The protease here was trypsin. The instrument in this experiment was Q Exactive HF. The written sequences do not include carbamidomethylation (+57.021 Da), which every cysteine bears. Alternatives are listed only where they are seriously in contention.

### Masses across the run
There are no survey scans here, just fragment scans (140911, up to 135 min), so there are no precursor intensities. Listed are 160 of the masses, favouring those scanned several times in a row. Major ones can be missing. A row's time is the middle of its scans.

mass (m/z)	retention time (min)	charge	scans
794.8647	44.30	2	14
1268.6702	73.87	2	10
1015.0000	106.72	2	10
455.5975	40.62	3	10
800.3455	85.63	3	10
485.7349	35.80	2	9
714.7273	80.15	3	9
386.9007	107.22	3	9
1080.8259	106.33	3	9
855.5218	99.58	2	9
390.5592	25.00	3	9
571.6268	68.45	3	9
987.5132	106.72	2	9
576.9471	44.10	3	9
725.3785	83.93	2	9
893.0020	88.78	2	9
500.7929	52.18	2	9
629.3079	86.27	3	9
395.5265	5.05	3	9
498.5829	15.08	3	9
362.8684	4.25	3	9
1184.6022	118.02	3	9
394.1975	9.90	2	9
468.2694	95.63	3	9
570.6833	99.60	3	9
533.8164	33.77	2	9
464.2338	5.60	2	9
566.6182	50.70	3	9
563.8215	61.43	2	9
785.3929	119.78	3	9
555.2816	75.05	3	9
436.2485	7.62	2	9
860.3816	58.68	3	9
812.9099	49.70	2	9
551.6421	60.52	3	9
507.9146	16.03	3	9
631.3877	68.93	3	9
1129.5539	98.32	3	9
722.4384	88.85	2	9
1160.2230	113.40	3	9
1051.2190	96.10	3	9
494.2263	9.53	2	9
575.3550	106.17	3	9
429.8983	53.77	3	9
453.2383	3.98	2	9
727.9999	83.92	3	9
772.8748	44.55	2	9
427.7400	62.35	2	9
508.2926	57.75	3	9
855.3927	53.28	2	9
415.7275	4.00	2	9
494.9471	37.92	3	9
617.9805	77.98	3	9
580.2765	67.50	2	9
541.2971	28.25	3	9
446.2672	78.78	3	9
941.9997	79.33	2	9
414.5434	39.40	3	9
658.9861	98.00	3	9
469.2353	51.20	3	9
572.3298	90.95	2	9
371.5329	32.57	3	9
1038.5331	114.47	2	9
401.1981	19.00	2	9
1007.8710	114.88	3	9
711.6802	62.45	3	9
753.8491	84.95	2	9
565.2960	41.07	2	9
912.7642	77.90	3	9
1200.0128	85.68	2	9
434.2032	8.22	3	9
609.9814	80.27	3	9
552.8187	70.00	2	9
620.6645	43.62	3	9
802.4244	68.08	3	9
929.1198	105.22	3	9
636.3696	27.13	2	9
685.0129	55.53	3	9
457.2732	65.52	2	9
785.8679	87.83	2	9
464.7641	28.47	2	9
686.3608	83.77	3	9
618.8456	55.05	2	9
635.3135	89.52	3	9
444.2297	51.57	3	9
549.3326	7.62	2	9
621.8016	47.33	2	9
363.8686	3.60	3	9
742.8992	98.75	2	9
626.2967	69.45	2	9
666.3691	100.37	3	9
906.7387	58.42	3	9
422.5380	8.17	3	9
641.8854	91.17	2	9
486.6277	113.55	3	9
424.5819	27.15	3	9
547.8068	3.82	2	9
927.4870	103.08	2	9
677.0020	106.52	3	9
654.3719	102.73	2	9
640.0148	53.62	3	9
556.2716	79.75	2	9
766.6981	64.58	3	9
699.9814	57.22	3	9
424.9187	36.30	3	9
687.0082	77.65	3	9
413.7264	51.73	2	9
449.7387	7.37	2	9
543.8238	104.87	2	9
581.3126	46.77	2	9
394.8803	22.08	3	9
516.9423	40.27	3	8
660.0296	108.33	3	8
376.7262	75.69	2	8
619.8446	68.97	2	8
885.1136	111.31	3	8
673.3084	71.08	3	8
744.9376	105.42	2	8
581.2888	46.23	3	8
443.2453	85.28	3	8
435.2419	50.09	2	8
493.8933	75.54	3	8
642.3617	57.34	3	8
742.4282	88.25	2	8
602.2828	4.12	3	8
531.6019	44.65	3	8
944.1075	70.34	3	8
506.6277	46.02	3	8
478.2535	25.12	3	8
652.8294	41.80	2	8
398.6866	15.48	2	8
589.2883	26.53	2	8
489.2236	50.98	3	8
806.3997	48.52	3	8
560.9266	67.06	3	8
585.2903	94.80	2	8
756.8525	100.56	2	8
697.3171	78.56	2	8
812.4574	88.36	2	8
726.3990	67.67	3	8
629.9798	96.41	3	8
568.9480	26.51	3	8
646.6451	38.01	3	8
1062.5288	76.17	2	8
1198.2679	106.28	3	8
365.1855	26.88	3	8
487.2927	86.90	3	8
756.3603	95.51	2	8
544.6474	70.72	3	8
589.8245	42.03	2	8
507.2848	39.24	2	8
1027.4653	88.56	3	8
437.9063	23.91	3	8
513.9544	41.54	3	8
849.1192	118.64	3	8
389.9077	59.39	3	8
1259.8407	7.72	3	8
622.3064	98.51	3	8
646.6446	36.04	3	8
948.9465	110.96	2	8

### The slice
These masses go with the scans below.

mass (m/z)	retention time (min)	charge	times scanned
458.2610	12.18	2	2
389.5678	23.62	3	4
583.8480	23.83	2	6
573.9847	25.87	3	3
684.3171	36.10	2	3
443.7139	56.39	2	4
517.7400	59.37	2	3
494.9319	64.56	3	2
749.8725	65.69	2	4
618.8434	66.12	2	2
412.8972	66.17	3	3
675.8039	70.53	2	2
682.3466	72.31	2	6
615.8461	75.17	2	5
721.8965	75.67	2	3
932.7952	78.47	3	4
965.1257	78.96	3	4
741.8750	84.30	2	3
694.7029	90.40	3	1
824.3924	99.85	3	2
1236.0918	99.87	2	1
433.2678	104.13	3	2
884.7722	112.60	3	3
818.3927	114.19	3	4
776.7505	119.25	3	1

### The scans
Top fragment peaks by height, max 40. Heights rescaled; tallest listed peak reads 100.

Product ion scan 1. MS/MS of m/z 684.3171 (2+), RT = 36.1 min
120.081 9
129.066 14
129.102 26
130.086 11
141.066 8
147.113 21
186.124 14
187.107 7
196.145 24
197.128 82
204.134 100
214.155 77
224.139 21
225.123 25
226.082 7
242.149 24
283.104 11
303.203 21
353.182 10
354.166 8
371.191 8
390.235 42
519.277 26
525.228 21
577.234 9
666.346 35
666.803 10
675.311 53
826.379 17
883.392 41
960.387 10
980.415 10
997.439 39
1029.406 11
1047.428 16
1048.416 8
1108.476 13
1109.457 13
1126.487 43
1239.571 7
Candidate: QLENGCFESVGK (confident)
Peak labels: 120.08: F immonium, 129.10: y1-18, 130.09: y1-17, 147.11: y1, 186.12: y2-18, 187.11: y2-17, 204.13: y2, 214.16: a2, 224.14: b2-18, 225.12: b2-17, 242.15: b2, 303.20: y3, 353.18: b3-18, 354.17: b3-17, 371.19: b3, 390.24: y4, 519.28: y5, 525.23: b5-17, 666.35: y6, 675.31: precursor-18(2+), 826.38: y7, 883.39: y8, 960.39: b8-18, 980.42: y9-17, 997.44: y9, 1047.43: b9-18, 1048.42: b9-17, 1108.48: y10-18, 1109.46: y10-17, 1126.49: y10, 1239.57: y11

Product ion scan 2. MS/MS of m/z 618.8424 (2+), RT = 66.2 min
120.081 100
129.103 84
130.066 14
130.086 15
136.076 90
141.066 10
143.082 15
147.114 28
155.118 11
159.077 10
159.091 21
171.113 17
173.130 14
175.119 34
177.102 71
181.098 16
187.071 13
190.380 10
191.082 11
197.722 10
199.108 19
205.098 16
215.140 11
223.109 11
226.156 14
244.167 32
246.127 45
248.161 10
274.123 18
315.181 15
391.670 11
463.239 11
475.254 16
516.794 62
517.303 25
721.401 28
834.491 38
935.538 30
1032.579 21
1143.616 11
Candidate: GFPTLYWKPK (confident)
Peak labels: 120.08: F immonium, 129.10: y1-18, 130.09: y1-17, 136.08: Y immonium, 147.11: y1, 159.09: W immonium, 171.11: internal PT-28, 177.10: a2, 181.10: internal PT-18, 199.11: internal PT, 205.10: b2, 215.14: internal TL, 226.16: y2-18, 244.17: y2, 315.18: internal WK, 463.24: internal LYW, 475.25: internal PTLY, 516.79: y8(2+), 721.40: y5, 834.49: y6, 935.54: y7, 1032.58: y8

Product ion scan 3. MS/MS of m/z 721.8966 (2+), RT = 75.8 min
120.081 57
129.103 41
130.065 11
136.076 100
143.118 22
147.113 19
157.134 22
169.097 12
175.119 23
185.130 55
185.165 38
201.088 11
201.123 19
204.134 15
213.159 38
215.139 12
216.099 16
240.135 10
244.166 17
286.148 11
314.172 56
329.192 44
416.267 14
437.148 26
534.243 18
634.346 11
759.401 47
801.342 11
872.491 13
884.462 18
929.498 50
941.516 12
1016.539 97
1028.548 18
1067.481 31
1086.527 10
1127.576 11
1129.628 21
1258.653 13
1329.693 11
Candidate: LAELSGIEVDQIR (confident)
Peak labels: 157.13: a2, 175.12: y1, 185.13: b2, 314.17: b3, 416.27: y3, 759.40: y6, 872.49: y7, 929.50: y8, 1016.54: y9, 1129.63: y10, 1258.65: y11, 1329.69: y12

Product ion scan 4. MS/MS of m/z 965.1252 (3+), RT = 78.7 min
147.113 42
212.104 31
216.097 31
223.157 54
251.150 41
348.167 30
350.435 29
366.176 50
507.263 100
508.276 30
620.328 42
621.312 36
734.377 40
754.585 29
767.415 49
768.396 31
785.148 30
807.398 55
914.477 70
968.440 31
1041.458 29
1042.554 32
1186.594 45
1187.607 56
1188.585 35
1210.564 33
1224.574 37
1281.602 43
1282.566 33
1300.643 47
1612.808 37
Candidate: HLEPGTLSMANAGPN(+0.98)TNGSQFFICTVK selected as M+1 (unlikely) or HLEPGTLSMAN(+0.98)AGPNTNGSQFFICTVK selected as M+1 (unlikely) or HLEPGTLSMANAGPNTN(+0.98)GSQFFICTVK selected as M+1 (unlikely)
Peak labels (first sequence): 147.11: y1, 216.10: internal TN, 223.16: a2, 251.15: b2, 507.26: y4, 767.42: y6, 807.40: y14(2+), 914.48: y7, 1042.55: y8, 1186.59: y10, 1187.61: y10 13C, 1300.64: y11

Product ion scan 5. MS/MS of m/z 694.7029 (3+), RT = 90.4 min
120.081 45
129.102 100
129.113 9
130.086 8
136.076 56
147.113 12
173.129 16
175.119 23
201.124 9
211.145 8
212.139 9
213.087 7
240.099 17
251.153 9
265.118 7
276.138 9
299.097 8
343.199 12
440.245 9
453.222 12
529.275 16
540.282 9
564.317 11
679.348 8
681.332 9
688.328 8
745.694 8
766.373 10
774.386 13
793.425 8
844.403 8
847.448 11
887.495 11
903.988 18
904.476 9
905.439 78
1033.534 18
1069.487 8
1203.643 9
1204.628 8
Candidate: M(+15.99)KLDYVLGLKPEDFLER (confident)
Peak labels: 120.08: F immonium, 129.11: R immonium, 136.08: Y immonium, 175.12: y1, 212.14: b2-64, 276.14: b2, 453.22: y7(2+), 564.32: y4, 679.35: y5, 847.45: y14(2+), 903.99: y15(2+), 905.44: y7, 1033.53: y8, 1203.64: y10

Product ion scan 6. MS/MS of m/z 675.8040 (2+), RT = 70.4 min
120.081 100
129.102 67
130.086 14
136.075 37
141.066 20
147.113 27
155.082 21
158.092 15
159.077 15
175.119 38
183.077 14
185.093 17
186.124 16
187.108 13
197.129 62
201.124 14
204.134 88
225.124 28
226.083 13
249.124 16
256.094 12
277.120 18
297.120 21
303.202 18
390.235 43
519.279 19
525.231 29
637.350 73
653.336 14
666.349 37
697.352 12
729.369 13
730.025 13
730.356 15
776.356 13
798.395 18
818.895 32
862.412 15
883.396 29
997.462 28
Against scan 1, this peptide measures about 17.03 Da lighter. Recurring here: that scan's y1, y2, y3, y4, y5, y6 and y8. Shifted by that mass: scan 1's b2 to 225.12.
Candidate: (-17.03)-QLENGCFESVGK (confident)
Peak labels: 120.08: F immonium, 129.10: y1-18, 130.09: y1-17, 147.11: y1, 186.12: y2-18, 187.11: y2-17, 197.13: a2, 204.13: y2, 225.12: b2, 249.12: internal FE-28, 277.12: internal FE, 303.20: y3, 390.24: y4, 519.28: y5, 525.23: b5, 666.35: y6, 883.40: y8

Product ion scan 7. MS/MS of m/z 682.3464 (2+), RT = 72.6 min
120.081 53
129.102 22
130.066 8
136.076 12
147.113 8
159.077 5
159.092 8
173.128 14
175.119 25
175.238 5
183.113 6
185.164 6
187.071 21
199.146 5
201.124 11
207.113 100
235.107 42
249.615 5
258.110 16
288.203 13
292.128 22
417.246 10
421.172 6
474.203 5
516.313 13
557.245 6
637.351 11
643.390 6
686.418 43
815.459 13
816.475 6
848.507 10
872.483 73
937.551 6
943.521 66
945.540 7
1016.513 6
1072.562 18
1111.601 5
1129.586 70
Candidate: SFGEAGEGLVELR (confident)
Peak labels: 120.08: F immonium, 159.08: internal GE-28, 175.12: y1, 187.07: internal GE, 207.11: a2, 235.11: b2, 258.11: internal GEA, 288.20: y2, 292.13: b3, 417.25: y3, 421.17: b4, 474.20: b5-18, 516.31: y4, 686.42: y6, 815.46: y7, 872.48: y8, 943.52: y9, 1072.56: y10, 1129.59: y11

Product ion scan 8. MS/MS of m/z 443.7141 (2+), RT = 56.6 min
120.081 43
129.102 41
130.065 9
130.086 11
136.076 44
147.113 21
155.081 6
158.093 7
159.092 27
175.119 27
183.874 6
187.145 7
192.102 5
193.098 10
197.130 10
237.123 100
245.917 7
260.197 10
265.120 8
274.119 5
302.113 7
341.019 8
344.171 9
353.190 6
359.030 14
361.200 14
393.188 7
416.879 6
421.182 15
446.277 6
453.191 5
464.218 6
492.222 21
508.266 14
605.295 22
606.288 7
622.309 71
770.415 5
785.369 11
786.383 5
Candidate: none found

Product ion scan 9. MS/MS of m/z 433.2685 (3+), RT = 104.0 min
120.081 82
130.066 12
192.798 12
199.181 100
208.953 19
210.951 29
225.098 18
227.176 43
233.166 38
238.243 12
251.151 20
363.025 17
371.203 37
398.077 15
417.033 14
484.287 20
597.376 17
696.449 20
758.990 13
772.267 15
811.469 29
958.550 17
Candidate: unknown

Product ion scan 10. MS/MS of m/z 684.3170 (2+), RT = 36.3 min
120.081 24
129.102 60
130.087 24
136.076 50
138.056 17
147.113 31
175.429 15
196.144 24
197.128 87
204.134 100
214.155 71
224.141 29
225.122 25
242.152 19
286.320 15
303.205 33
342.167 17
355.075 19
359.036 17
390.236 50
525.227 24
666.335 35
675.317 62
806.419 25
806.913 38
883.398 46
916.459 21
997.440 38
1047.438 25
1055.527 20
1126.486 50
Same precursor as scan 1 and at about the same time. Shared peaks include scan 1's y1, y2, y3, y4, y6, y8, y9 and y10.
Candidate: QLENGCFESVGK (confident)
Peak labels: 120.08: F immonium, 129.10: y1-18, 130.09: y1-17, 147.11: y1, 204.13: y2, 214.16: a2, 224.14: b2-18, 225.12: b2-17, 242.15: b2, 303.21: y3, 390.24: y4, 525.23: b5-17, 666.34: y6, 675.32: precursor-18(2+), 883.40: y8, 997.44: y9, 1047.44: b9-18, 1126.49: y10

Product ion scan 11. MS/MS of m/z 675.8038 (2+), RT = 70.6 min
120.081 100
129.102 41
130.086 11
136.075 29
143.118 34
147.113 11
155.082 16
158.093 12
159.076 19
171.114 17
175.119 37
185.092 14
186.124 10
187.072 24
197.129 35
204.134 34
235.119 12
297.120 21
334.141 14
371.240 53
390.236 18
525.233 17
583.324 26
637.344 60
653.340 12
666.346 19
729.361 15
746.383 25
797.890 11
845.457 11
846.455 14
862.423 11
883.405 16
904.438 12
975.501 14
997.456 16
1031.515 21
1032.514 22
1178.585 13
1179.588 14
The same precursor as scan 6 and at about the same time. Shared peaks include scan 6's b5, y1, y2, y4, y6 and y8.
Candidate: (-17.03)-QLENGCFESVGK (confident)
Peak labels: 120.08: F immonium, 129.10: y1-18, 130.09: y1-17, 147.11: y1, 186.12: y2-18, 197.13: a2, 204.13: y2, 390.24: y4, 525.23: b5, 666.35: y6, 883.41: y8, 997.46: y9

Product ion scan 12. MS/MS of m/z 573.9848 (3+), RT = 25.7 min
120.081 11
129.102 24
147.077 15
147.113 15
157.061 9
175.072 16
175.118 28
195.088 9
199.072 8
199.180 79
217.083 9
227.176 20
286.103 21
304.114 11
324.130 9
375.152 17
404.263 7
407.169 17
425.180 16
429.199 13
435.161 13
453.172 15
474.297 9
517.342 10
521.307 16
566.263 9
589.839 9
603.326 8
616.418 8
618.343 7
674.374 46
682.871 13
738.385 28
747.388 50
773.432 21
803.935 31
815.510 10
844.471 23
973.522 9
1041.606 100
Candidate: LLEEGHPEAQVITKR (confident)
Peak labels: 175.12: y1, 195.09: internal GH, 199.18: a2, 227.18: b2, 324.13: internal EGH, 404.26: y3, 429.20: internal LEEG, 453.17: internal EEGH, 517.34: y4, 521.31: y9(2+), 589.84: y10(2+), 616.42: y5, 618.34: y11(2+), 682.87: y12(2+), 738.39: y13-18(2+), 747.39: y13(2+), 773.43: b14(2+), 803.94: y14(2+), 815.51: y7, 1041.61: y9

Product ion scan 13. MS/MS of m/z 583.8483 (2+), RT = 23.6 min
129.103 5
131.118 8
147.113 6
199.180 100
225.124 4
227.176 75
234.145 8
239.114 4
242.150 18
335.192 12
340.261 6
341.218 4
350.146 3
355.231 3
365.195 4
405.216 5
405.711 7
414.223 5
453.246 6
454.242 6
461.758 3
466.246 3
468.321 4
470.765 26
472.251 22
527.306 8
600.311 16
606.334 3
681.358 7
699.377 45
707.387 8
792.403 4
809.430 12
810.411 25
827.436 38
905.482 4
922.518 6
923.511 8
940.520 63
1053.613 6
Candidate: LLLQVQHTSK (confident)
Peak labels: 129.10: y1-18, 147.11: y1, 199.18: a2, 227.18: b2, 234.15: y2, 239.11: internal HT, 242.15: internal LQ, 335.19: y3, 340.26: b3, 341.22: internal LQV, 365.20: internal VQH, 405.22: y7-18(2+), 405.71: y7-17(2+), 414.22: y7(2+), 454.24: y4-18, 461.76: y8-18(2+), 468.32: b4, 470.77: y8(2+), 472.25: y4, 527.31: y9(2+), 600.31: y5, 699.38: y6, 809.43: y7-18, 810.41: y7-17, 827.44: y7, 922.52: y8-18, 940.52: y8, 1053.61: y9

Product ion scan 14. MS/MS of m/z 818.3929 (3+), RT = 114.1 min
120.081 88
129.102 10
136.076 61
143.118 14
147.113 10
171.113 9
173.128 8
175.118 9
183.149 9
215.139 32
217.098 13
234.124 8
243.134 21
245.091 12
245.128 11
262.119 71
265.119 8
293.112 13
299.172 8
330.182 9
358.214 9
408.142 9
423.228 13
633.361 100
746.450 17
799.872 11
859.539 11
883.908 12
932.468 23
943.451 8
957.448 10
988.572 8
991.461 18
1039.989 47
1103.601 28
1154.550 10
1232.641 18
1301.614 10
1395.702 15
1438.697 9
Candidate: FNLPPSVMEHFETATRDPAFF (probable)
Peak labels: 120.08: F immonium, 234.12: a2, 245.09: b2-17, 262.12: b2, 991.46: y17(2+), 1039.99: y18(2+), 1154.55: y10, 1301.61: y11

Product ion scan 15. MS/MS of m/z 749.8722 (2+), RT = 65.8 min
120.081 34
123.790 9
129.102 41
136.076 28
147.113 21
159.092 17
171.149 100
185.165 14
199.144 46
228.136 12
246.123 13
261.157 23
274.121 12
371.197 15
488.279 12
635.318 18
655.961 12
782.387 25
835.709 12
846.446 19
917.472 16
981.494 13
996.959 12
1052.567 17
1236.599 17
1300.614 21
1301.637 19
Candidate: VVGDFAQFM(+15.99)VQNK (confident)
Peak labels: 120.08: F immonium, 129.10: y1-18, 147.11: y1, 171.15: a2, 199.14: b2, 228.14: internal VQ, 261.16: y2, 371.20: b4, 488.28: y4, 635.32: y5, 782.39: y6, 846.45: y7-64, 981.49: y8, 1236.60: y11-64, 1300.61: y11

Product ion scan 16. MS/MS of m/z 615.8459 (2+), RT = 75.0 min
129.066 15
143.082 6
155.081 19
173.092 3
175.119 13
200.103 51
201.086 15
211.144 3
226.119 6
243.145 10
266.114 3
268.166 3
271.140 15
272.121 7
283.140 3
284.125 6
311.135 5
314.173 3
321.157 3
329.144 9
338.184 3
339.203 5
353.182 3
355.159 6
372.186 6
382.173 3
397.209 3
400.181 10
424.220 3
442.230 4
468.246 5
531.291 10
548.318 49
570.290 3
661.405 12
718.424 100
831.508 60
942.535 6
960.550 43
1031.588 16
Candidate: AGAAELGLPLYR (confident)
Peak labels: 129.07: b2, 143.08: internal AA, 173.09: internal AE-28, 175.12: y1, 200.10: b3, 201.09: internal AE, 211.14: internal LP, 243.15: a4, 268.17: internal GLP, 271.14: b4, 314.17: internal AEL, 321.16: y2-17, 329.14: internal GAAE, 338.18: y2, 372.19: a5, 382.17: b5-18, 400.18: b5, 531.29: y4-17, 548.32: y4, 570.29: b7, 661.41: y5, 718.42: y6, 831.51: y7, 942.54: y8-18, 960.55: y8, 1031.59: y9

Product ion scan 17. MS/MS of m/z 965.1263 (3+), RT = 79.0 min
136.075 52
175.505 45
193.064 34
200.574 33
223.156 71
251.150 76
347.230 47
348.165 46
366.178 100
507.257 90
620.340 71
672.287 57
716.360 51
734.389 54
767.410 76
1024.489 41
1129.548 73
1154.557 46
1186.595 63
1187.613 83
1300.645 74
Candidate: HLEPGTLSMANAGPNTN(+0.98)GSQFFICTVK selected as M+1 (possible) or HLEPGTLSMAN(+0.98)AGPNTNGSQFFICTVK selected as M+1 (unlikely) or HLEPGTLSMANAGPN(+0.98)TNGSQFFICTVK selected as M+1 (unlikely)
Peak labels (first sequence): 223.16: a2, 251.15: b2, 347.23: y3, 507.26: y4, 620.34: y5, 767.41: y6, 1129.55: y21(2+), 1186.60: y10

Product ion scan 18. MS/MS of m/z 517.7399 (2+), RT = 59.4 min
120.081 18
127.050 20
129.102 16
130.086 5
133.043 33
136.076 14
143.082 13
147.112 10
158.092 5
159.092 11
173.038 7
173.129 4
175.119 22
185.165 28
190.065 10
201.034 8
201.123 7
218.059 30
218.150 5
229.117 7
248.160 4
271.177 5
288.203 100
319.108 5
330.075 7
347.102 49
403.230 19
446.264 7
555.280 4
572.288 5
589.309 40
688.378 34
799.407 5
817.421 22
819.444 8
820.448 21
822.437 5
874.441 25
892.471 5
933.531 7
Candidate: unidentified

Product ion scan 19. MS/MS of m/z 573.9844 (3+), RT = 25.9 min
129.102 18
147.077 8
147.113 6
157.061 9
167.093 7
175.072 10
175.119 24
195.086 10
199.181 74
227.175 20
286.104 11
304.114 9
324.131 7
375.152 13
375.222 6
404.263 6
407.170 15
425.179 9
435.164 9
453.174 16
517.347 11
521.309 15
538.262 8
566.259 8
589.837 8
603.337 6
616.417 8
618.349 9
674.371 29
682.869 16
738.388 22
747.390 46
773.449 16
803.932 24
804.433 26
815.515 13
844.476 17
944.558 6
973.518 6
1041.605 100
Same precursor as scan 12 and at about the same time. Shared peaks include that scan's y7, y9, y9(2+), y10(2+), y11(2+), y12(2+), y13(2+) and y14(2+).
Candidate: LLEEGHPEAQVITKR (confident)
Peak labels: 167.09: internal GH-28, 175.12: y1, 195.09: internal GH, 199.18: a2, 227.18: b2, 324.13: internal EGH, 404.26: y3, 453.17: internal EEGH, 517.35: y4, 521.31: y9(2+), 589.84: y10(2+), 616.42: y5, 618.35: y11(2+), 682.87: y12(2+), 738.39: y13-18(2+), 747.39: y13(2+), 803.93: y14(2+), 804.43: y14(2+) 13C, 815.52: y7, 944.56: y8, 1041.61: y9

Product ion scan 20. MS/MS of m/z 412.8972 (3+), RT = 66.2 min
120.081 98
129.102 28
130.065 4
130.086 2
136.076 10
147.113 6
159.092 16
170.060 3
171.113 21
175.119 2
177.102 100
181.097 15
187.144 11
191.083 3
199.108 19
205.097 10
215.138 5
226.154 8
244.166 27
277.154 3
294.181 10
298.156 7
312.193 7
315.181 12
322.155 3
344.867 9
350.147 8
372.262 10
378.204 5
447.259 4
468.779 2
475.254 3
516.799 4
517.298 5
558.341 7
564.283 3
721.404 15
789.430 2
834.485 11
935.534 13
The same neutral mass as scan 2, in a different charge state and at about the same time. The peaks in common include that scan's b2, y1, y2, y5, y6, y7 and y8(2+).
Candidate: GFPTLYWKPK (confident)
Peak labels: 120.08: F immonium, 129.10: y1-18, 130.09: y1-17, 136.08: Y immonium, 147.11: y1, 159.09: W immonium, 171.11: internal PT-28, 177.10: a2, 181.10: internal PT-18, 187.14: internal TL-28, 199.11: internal PT, 205.10: b2, 215.14: internal TL, 226.15: y2-18, 244.17: y2, 277.15: internal LY, 294.18: internal PTL-18, 312.19: internal PTL, 315.18: internal WK, 322.16: internal YW-28, 344.87: y8(3+), 350.15: internal YW, 372.26: y3, 378.20: internal TLY, 475.25: internal PTLY, 516.80: y8(2+), 517.30: y8(2+) 13C, 558.34: y4, 564.28: internal TLYW, 721.40: y5, 789.43: internal PTLYWK, 834.49: y6, 935.53: y7

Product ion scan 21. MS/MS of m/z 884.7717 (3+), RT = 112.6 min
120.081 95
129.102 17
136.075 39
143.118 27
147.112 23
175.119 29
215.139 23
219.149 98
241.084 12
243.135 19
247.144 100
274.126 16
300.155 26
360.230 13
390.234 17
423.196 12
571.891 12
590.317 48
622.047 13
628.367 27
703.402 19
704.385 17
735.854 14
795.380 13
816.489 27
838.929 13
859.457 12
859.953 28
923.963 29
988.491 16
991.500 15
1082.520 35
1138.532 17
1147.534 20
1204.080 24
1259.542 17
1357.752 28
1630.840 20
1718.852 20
Candidate: FVLEGMEESGSEGLEELLVAE(+14.02)KDK (possible)
Peak labels: 120.08: F immonium, 129.10: y1-18, 147.11: y1, 215.14: internal LE-28, 219.15: a2, 243.14: internal LE, 247.14: b2, 300.16: internal LEG, 360.23: b3, 390.23: y3, 703.40: y6, 816.49: y7, 859.46: y16(2+), 923.96: y17(2+), 988.49: y18(2+), 1082.52: y20(2+), 1138.53: y21-17(2+), 1357.75: y12, 1630.84: y15

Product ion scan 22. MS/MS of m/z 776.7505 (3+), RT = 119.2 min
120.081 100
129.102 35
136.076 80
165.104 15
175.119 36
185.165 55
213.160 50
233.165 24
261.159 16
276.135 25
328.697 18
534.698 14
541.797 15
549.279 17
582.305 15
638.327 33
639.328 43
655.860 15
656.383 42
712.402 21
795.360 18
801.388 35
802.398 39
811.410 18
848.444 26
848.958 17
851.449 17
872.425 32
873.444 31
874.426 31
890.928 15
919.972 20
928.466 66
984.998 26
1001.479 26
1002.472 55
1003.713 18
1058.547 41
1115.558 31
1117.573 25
Candidate: VLFICTANVLDTIPDPLRDR (probable)
Peak labels: 120.08: F immonium, 175.12: y1, 185.17: a2, 213.16: b2, 233.17: internal LF-28, 261.16: internal LF, 328.70: y5(2+), 541.80: y9(2+), 655.86: y11(2+), 656.38: y5, 848.44: y15(2+), 851.45: y7-17, 919.97: y16-17(2+), 928.47: y16(2+), 985.00: y17(2+), 1058.55: y18(2+)

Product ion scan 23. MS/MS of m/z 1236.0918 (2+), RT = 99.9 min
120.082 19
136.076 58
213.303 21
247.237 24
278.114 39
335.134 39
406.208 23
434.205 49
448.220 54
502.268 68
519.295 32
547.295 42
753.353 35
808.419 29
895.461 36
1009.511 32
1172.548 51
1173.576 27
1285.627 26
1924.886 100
Candidate: LGYNVPSYEYLYNSGEQYALK (probable)
Peak labels: 136.08: Y immonium, 278.11: internal YN, 335.13: internal GYN, 434.21: internal GYNV, 448.22: b4, 519.30: a5, 547.30: b5, 808.42: y7, 895.46: y8, 1009.51: y9, 1172.55: y10, 1285.63: y11, 1924.89: y16

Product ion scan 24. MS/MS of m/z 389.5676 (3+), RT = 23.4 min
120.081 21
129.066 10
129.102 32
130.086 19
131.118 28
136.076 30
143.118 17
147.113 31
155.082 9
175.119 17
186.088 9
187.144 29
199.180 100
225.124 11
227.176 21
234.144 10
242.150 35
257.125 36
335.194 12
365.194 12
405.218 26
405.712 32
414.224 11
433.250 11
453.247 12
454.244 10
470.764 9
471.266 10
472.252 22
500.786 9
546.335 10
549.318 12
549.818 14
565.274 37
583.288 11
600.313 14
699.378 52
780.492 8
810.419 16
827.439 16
Same neutral mass as scan 13, at another charge and at about the same time. Shared peaks include scan 13's y2, y3, y4, y5, y6, y7, y7(2+) and y8(2+).
Candidate: LLLQVQHTSK (confident)
Peak labels: 129.10: y1-18, 130.09: y1-17, 147.11: y1, 199.18: a2, 227.18: b2, 234.14: y2, 242.15: internal LQ, 335.19: y3, 365.19: internal VQH, 405.22: y7-18(2+), 405.71: y7-17(2+), 414.22: y7(2+), 454.24: y4-18, 470.76: y8(2+), 471.27: y8(2+) 13C, 472.25: y4, 583.29: y5-17, 600.31: y5, 699.38: y6, 810.42: y7-17, 827.44: y7

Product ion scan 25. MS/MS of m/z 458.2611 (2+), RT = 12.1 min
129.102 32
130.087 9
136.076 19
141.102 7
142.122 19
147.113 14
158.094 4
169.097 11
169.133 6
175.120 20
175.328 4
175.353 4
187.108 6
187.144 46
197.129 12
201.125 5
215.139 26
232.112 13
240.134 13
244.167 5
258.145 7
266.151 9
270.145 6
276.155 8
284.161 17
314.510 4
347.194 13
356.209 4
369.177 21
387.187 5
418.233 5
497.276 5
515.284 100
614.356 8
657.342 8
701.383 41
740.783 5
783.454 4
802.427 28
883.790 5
Candidate: ITSVPAAEK (confident)
Peak labels: 129.10: y1-18, 130.09: y1-17, 141.10: internal PA-28, 147.11: y1, 169.10: internal PA, 187.11: internal SV, 187.14: a2, 197.13: b2-18, 215.14: b2, 240.13: internal PAA, 258.15: y5(2+), 276.16: y2, 284.16: b3-18, 347.19: y3, 369.18: internal PAAE, 418.23: y4, 497.28: y5-18, 515.28: y5, 614.36: y6, 701.38: y7, 802.43: y8

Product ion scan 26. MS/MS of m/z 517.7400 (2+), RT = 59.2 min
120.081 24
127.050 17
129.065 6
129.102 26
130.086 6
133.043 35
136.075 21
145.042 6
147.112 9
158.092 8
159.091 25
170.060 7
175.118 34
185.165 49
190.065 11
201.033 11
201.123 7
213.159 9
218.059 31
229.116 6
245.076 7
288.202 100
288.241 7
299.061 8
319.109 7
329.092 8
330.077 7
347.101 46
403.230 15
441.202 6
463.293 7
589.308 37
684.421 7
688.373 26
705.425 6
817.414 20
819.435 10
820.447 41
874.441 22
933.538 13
Candidate: unassigned

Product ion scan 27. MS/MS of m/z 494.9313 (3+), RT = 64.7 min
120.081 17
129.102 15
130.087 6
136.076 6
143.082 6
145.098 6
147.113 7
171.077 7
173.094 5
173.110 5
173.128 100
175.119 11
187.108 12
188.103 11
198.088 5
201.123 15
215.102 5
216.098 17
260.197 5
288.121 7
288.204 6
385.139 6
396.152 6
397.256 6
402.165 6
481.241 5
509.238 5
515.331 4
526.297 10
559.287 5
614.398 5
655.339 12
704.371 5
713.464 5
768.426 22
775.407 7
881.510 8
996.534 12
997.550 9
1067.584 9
Candidate: SLNTAEVLEEHLK (confident)
Peak labels: 129.10: y1-18, 130.09: y1-17, 145.10: internal TA-28, 147.11: y1, 173.09: internal TA, 173.13: a2, 188.10: internal NT-28, 198.09: internal NT-18, 201.12: b2, 216.10: internal NT, 260.20: y2, 396.15: internal EEH, 397.26: y3, 509.24: internal LEEH, 526.30: y4, 655.34: y5, 768.43: y6, 996.53: y8, 1067.58: y9

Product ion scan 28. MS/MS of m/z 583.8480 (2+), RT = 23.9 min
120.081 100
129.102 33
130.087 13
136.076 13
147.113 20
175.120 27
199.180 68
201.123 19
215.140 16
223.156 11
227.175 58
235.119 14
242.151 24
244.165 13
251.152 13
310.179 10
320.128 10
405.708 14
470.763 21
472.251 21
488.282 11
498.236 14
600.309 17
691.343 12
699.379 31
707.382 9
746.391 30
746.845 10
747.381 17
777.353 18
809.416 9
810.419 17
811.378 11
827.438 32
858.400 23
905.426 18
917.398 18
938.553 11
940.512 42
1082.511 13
The same neutral mass as scan 24, at another charge. Recurring here: scan 24's b2, y1, y4, y5, y6, y7 and y8(2+).
Candidate: LLLQVQHTSK (confident)
Peak labels: 129.10: y1-18, 130.09: y1-17, 147.11: y1, 199.18: a2, 227.18: b2, 242.15: internal LQ, 405.71: y7-17(2+), 470.76: y8(2+), 472.25: y4, 600.31: y5, 699.38: y6, 827.44: y7, 940.51: y8

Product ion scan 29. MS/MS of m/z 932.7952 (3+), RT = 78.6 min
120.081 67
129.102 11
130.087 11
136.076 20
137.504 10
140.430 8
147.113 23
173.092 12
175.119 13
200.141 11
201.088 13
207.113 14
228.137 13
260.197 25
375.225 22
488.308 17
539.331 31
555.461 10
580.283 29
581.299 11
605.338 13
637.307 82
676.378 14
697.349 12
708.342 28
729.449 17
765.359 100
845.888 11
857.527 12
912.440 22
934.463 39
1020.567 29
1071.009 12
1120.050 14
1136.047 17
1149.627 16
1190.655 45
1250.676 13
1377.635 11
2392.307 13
Candidate: none found

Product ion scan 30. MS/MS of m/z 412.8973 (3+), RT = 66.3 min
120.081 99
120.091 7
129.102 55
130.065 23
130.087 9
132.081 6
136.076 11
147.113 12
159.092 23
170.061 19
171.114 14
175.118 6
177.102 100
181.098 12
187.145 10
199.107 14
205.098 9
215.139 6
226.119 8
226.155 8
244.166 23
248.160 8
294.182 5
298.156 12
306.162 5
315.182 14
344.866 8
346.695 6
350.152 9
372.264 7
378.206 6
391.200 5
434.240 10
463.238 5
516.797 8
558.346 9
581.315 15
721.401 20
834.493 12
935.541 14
The same neutral mass as scan 2, in a different charge state and at about the same time. Recurring here: scan 2's b2, y1, y2, y5, y6, y7 and y8(2+).
Candidate: GFPTLYWKPK (confident)
Peak labels: 120.08: F immonium, 129.10: y1-18, 130.09: y1-17, 136.08: Y immonium, 147.11: y1, 159.09: W immonium, 171.11: internal PT-28, 177.10: a2, 181.10: internal PT-18, 187.15: internal TL-28, 199.11: internal PT, 205.10: b2, 215.14: internal TL, 226.16: y2-18, 244.17: y2, 315.18: internal WK, 344.87: y8(3+), 350.15: internal YW, 372.26: y3, 378.21: internal TLY, 463.24: internal LYW, 516.80: y8(2+), 558.35: y4, 721.40: y5, 834.49: y6, 935.54: y7

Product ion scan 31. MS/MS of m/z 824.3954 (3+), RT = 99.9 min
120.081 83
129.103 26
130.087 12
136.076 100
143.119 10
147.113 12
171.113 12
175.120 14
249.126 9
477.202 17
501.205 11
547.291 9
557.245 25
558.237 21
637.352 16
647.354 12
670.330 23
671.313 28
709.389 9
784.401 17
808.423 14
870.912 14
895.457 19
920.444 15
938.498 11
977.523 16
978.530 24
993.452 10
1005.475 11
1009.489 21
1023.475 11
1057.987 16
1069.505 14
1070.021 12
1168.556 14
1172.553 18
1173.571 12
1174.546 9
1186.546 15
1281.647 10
Same neutral mass as scan 23, at another charge and at about the same time. The peaks in common include scan 23's b5, y7, y8, y9 and y10.
Candidate: LGYNVPSYEYLYNSGEQYALK (confident)
Peak labels: 129.10: y1-18, 130.09: y1-17, 136.08: Y immonium, 143.12: a2, 147.11: y1, 171.11: b2, 477.20: internal PSYE, 547.29: b5, 808.42: y7, 870.91: y14(2+), 895.46: y8, 1005.48: b9-18, 1009.49: y9, 1023.48: b9, 1069.51: y18(2+), 1172.55: y10, 1186.55: b10

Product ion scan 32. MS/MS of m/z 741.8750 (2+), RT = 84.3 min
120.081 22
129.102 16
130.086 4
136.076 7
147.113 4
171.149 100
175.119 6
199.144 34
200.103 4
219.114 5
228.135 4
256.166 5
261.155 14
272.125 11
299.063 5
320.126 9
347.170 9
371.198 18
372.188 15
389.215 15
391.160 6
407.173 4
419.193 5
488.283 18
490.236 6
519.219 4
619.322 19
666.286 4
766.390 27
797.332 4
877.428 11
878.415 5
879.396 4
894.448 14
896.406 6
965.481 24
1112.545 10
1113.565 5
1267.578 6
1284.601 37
Compared with scan 15, this peptide measures about 15.99 Da lighter. The peaks in common include scan 15's b2, b4, y1, y2 and y4. Shifted by that mass: scan 15's y5 to 619.32, y6 to 766.39, y8 to 965.48, y11 to 1284.60.
Candidate: VVGDFAQFMVQNK (confident)
Peak labels: 120.08: F immonium, 129.10: y1-18, 130.09: y1-17, 147.11: y1, 171.15: a2, 199.14: b2, 200.10: internal AQ, 219.11: internal FA, 228.14: internal VQ, 256.17: b3, 261.16: y2, 272.13: internal VGD, 320.13: internal GDF, 347.17: internal FAQ, 371.20: b4, 372.19: y3-17, 389.22: y3, 391.16: internal GDFA, 407.17: internal QFM, 419.19: internal VGDF, 488.28: y4, 619.32: y5, 766.39: y6, 877.43: y7-17, 894.45: y7, 965.48: y8, 1112.55: y9, 1267.58: y11-17, 1284.60: y11

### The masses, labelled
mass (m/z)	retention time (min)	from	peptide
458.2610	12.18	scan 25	ITSVPAAEK
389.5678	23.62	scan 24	LLLQVQHTSK
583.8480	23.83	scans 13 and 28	LLLQVQHTSK
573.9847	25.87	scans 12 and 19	LLEEGHPEAQVITKR
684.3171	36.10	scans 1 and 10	QLENGCFESVGK
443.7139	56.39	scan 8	unknown
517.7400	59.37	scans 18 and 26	unknown
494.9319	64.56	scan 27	SLNTAEVLEEHLK
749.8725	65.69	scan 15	VVGDFAQFM(+15.99)VQNK
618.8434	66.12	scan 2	GFPTLYWKPK
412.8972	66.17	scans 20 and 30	GFPTLYWKPK
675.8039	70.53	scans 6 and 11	(-17.03)-QLENGCFESVGK
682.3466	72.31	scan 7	SFGEAGEGLVELR
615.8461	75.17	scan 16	AGAAELGLPLYR
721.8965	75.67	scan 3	LAELSGIEVDQIR
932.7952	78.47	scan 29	unknown
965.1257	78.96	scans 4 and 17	HLEPGTLSMANAGPNTN(+0.98)GSQFFICTVK selected as M+1 (uncertain)
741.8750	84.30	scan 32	VVGDFAQFMVQNK
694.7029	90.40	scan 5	M(+15.99)KLDYVLGLKPEDFLER
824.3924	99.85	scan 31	LGYNVPSYEYLYNSGEQYALK
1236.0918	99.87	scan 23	LGYNVPSYEYLYNSGEQYALK
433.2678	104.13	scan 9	unknown
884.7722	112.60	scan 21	FVLEGMEESGSEGLEELLVAE(+14.02)KDK (only a guess)
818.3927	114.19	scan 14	FNLPPSVMEHFETATRDPAFF
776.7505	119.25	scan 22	VLFICTANVLDTIPDPLRDR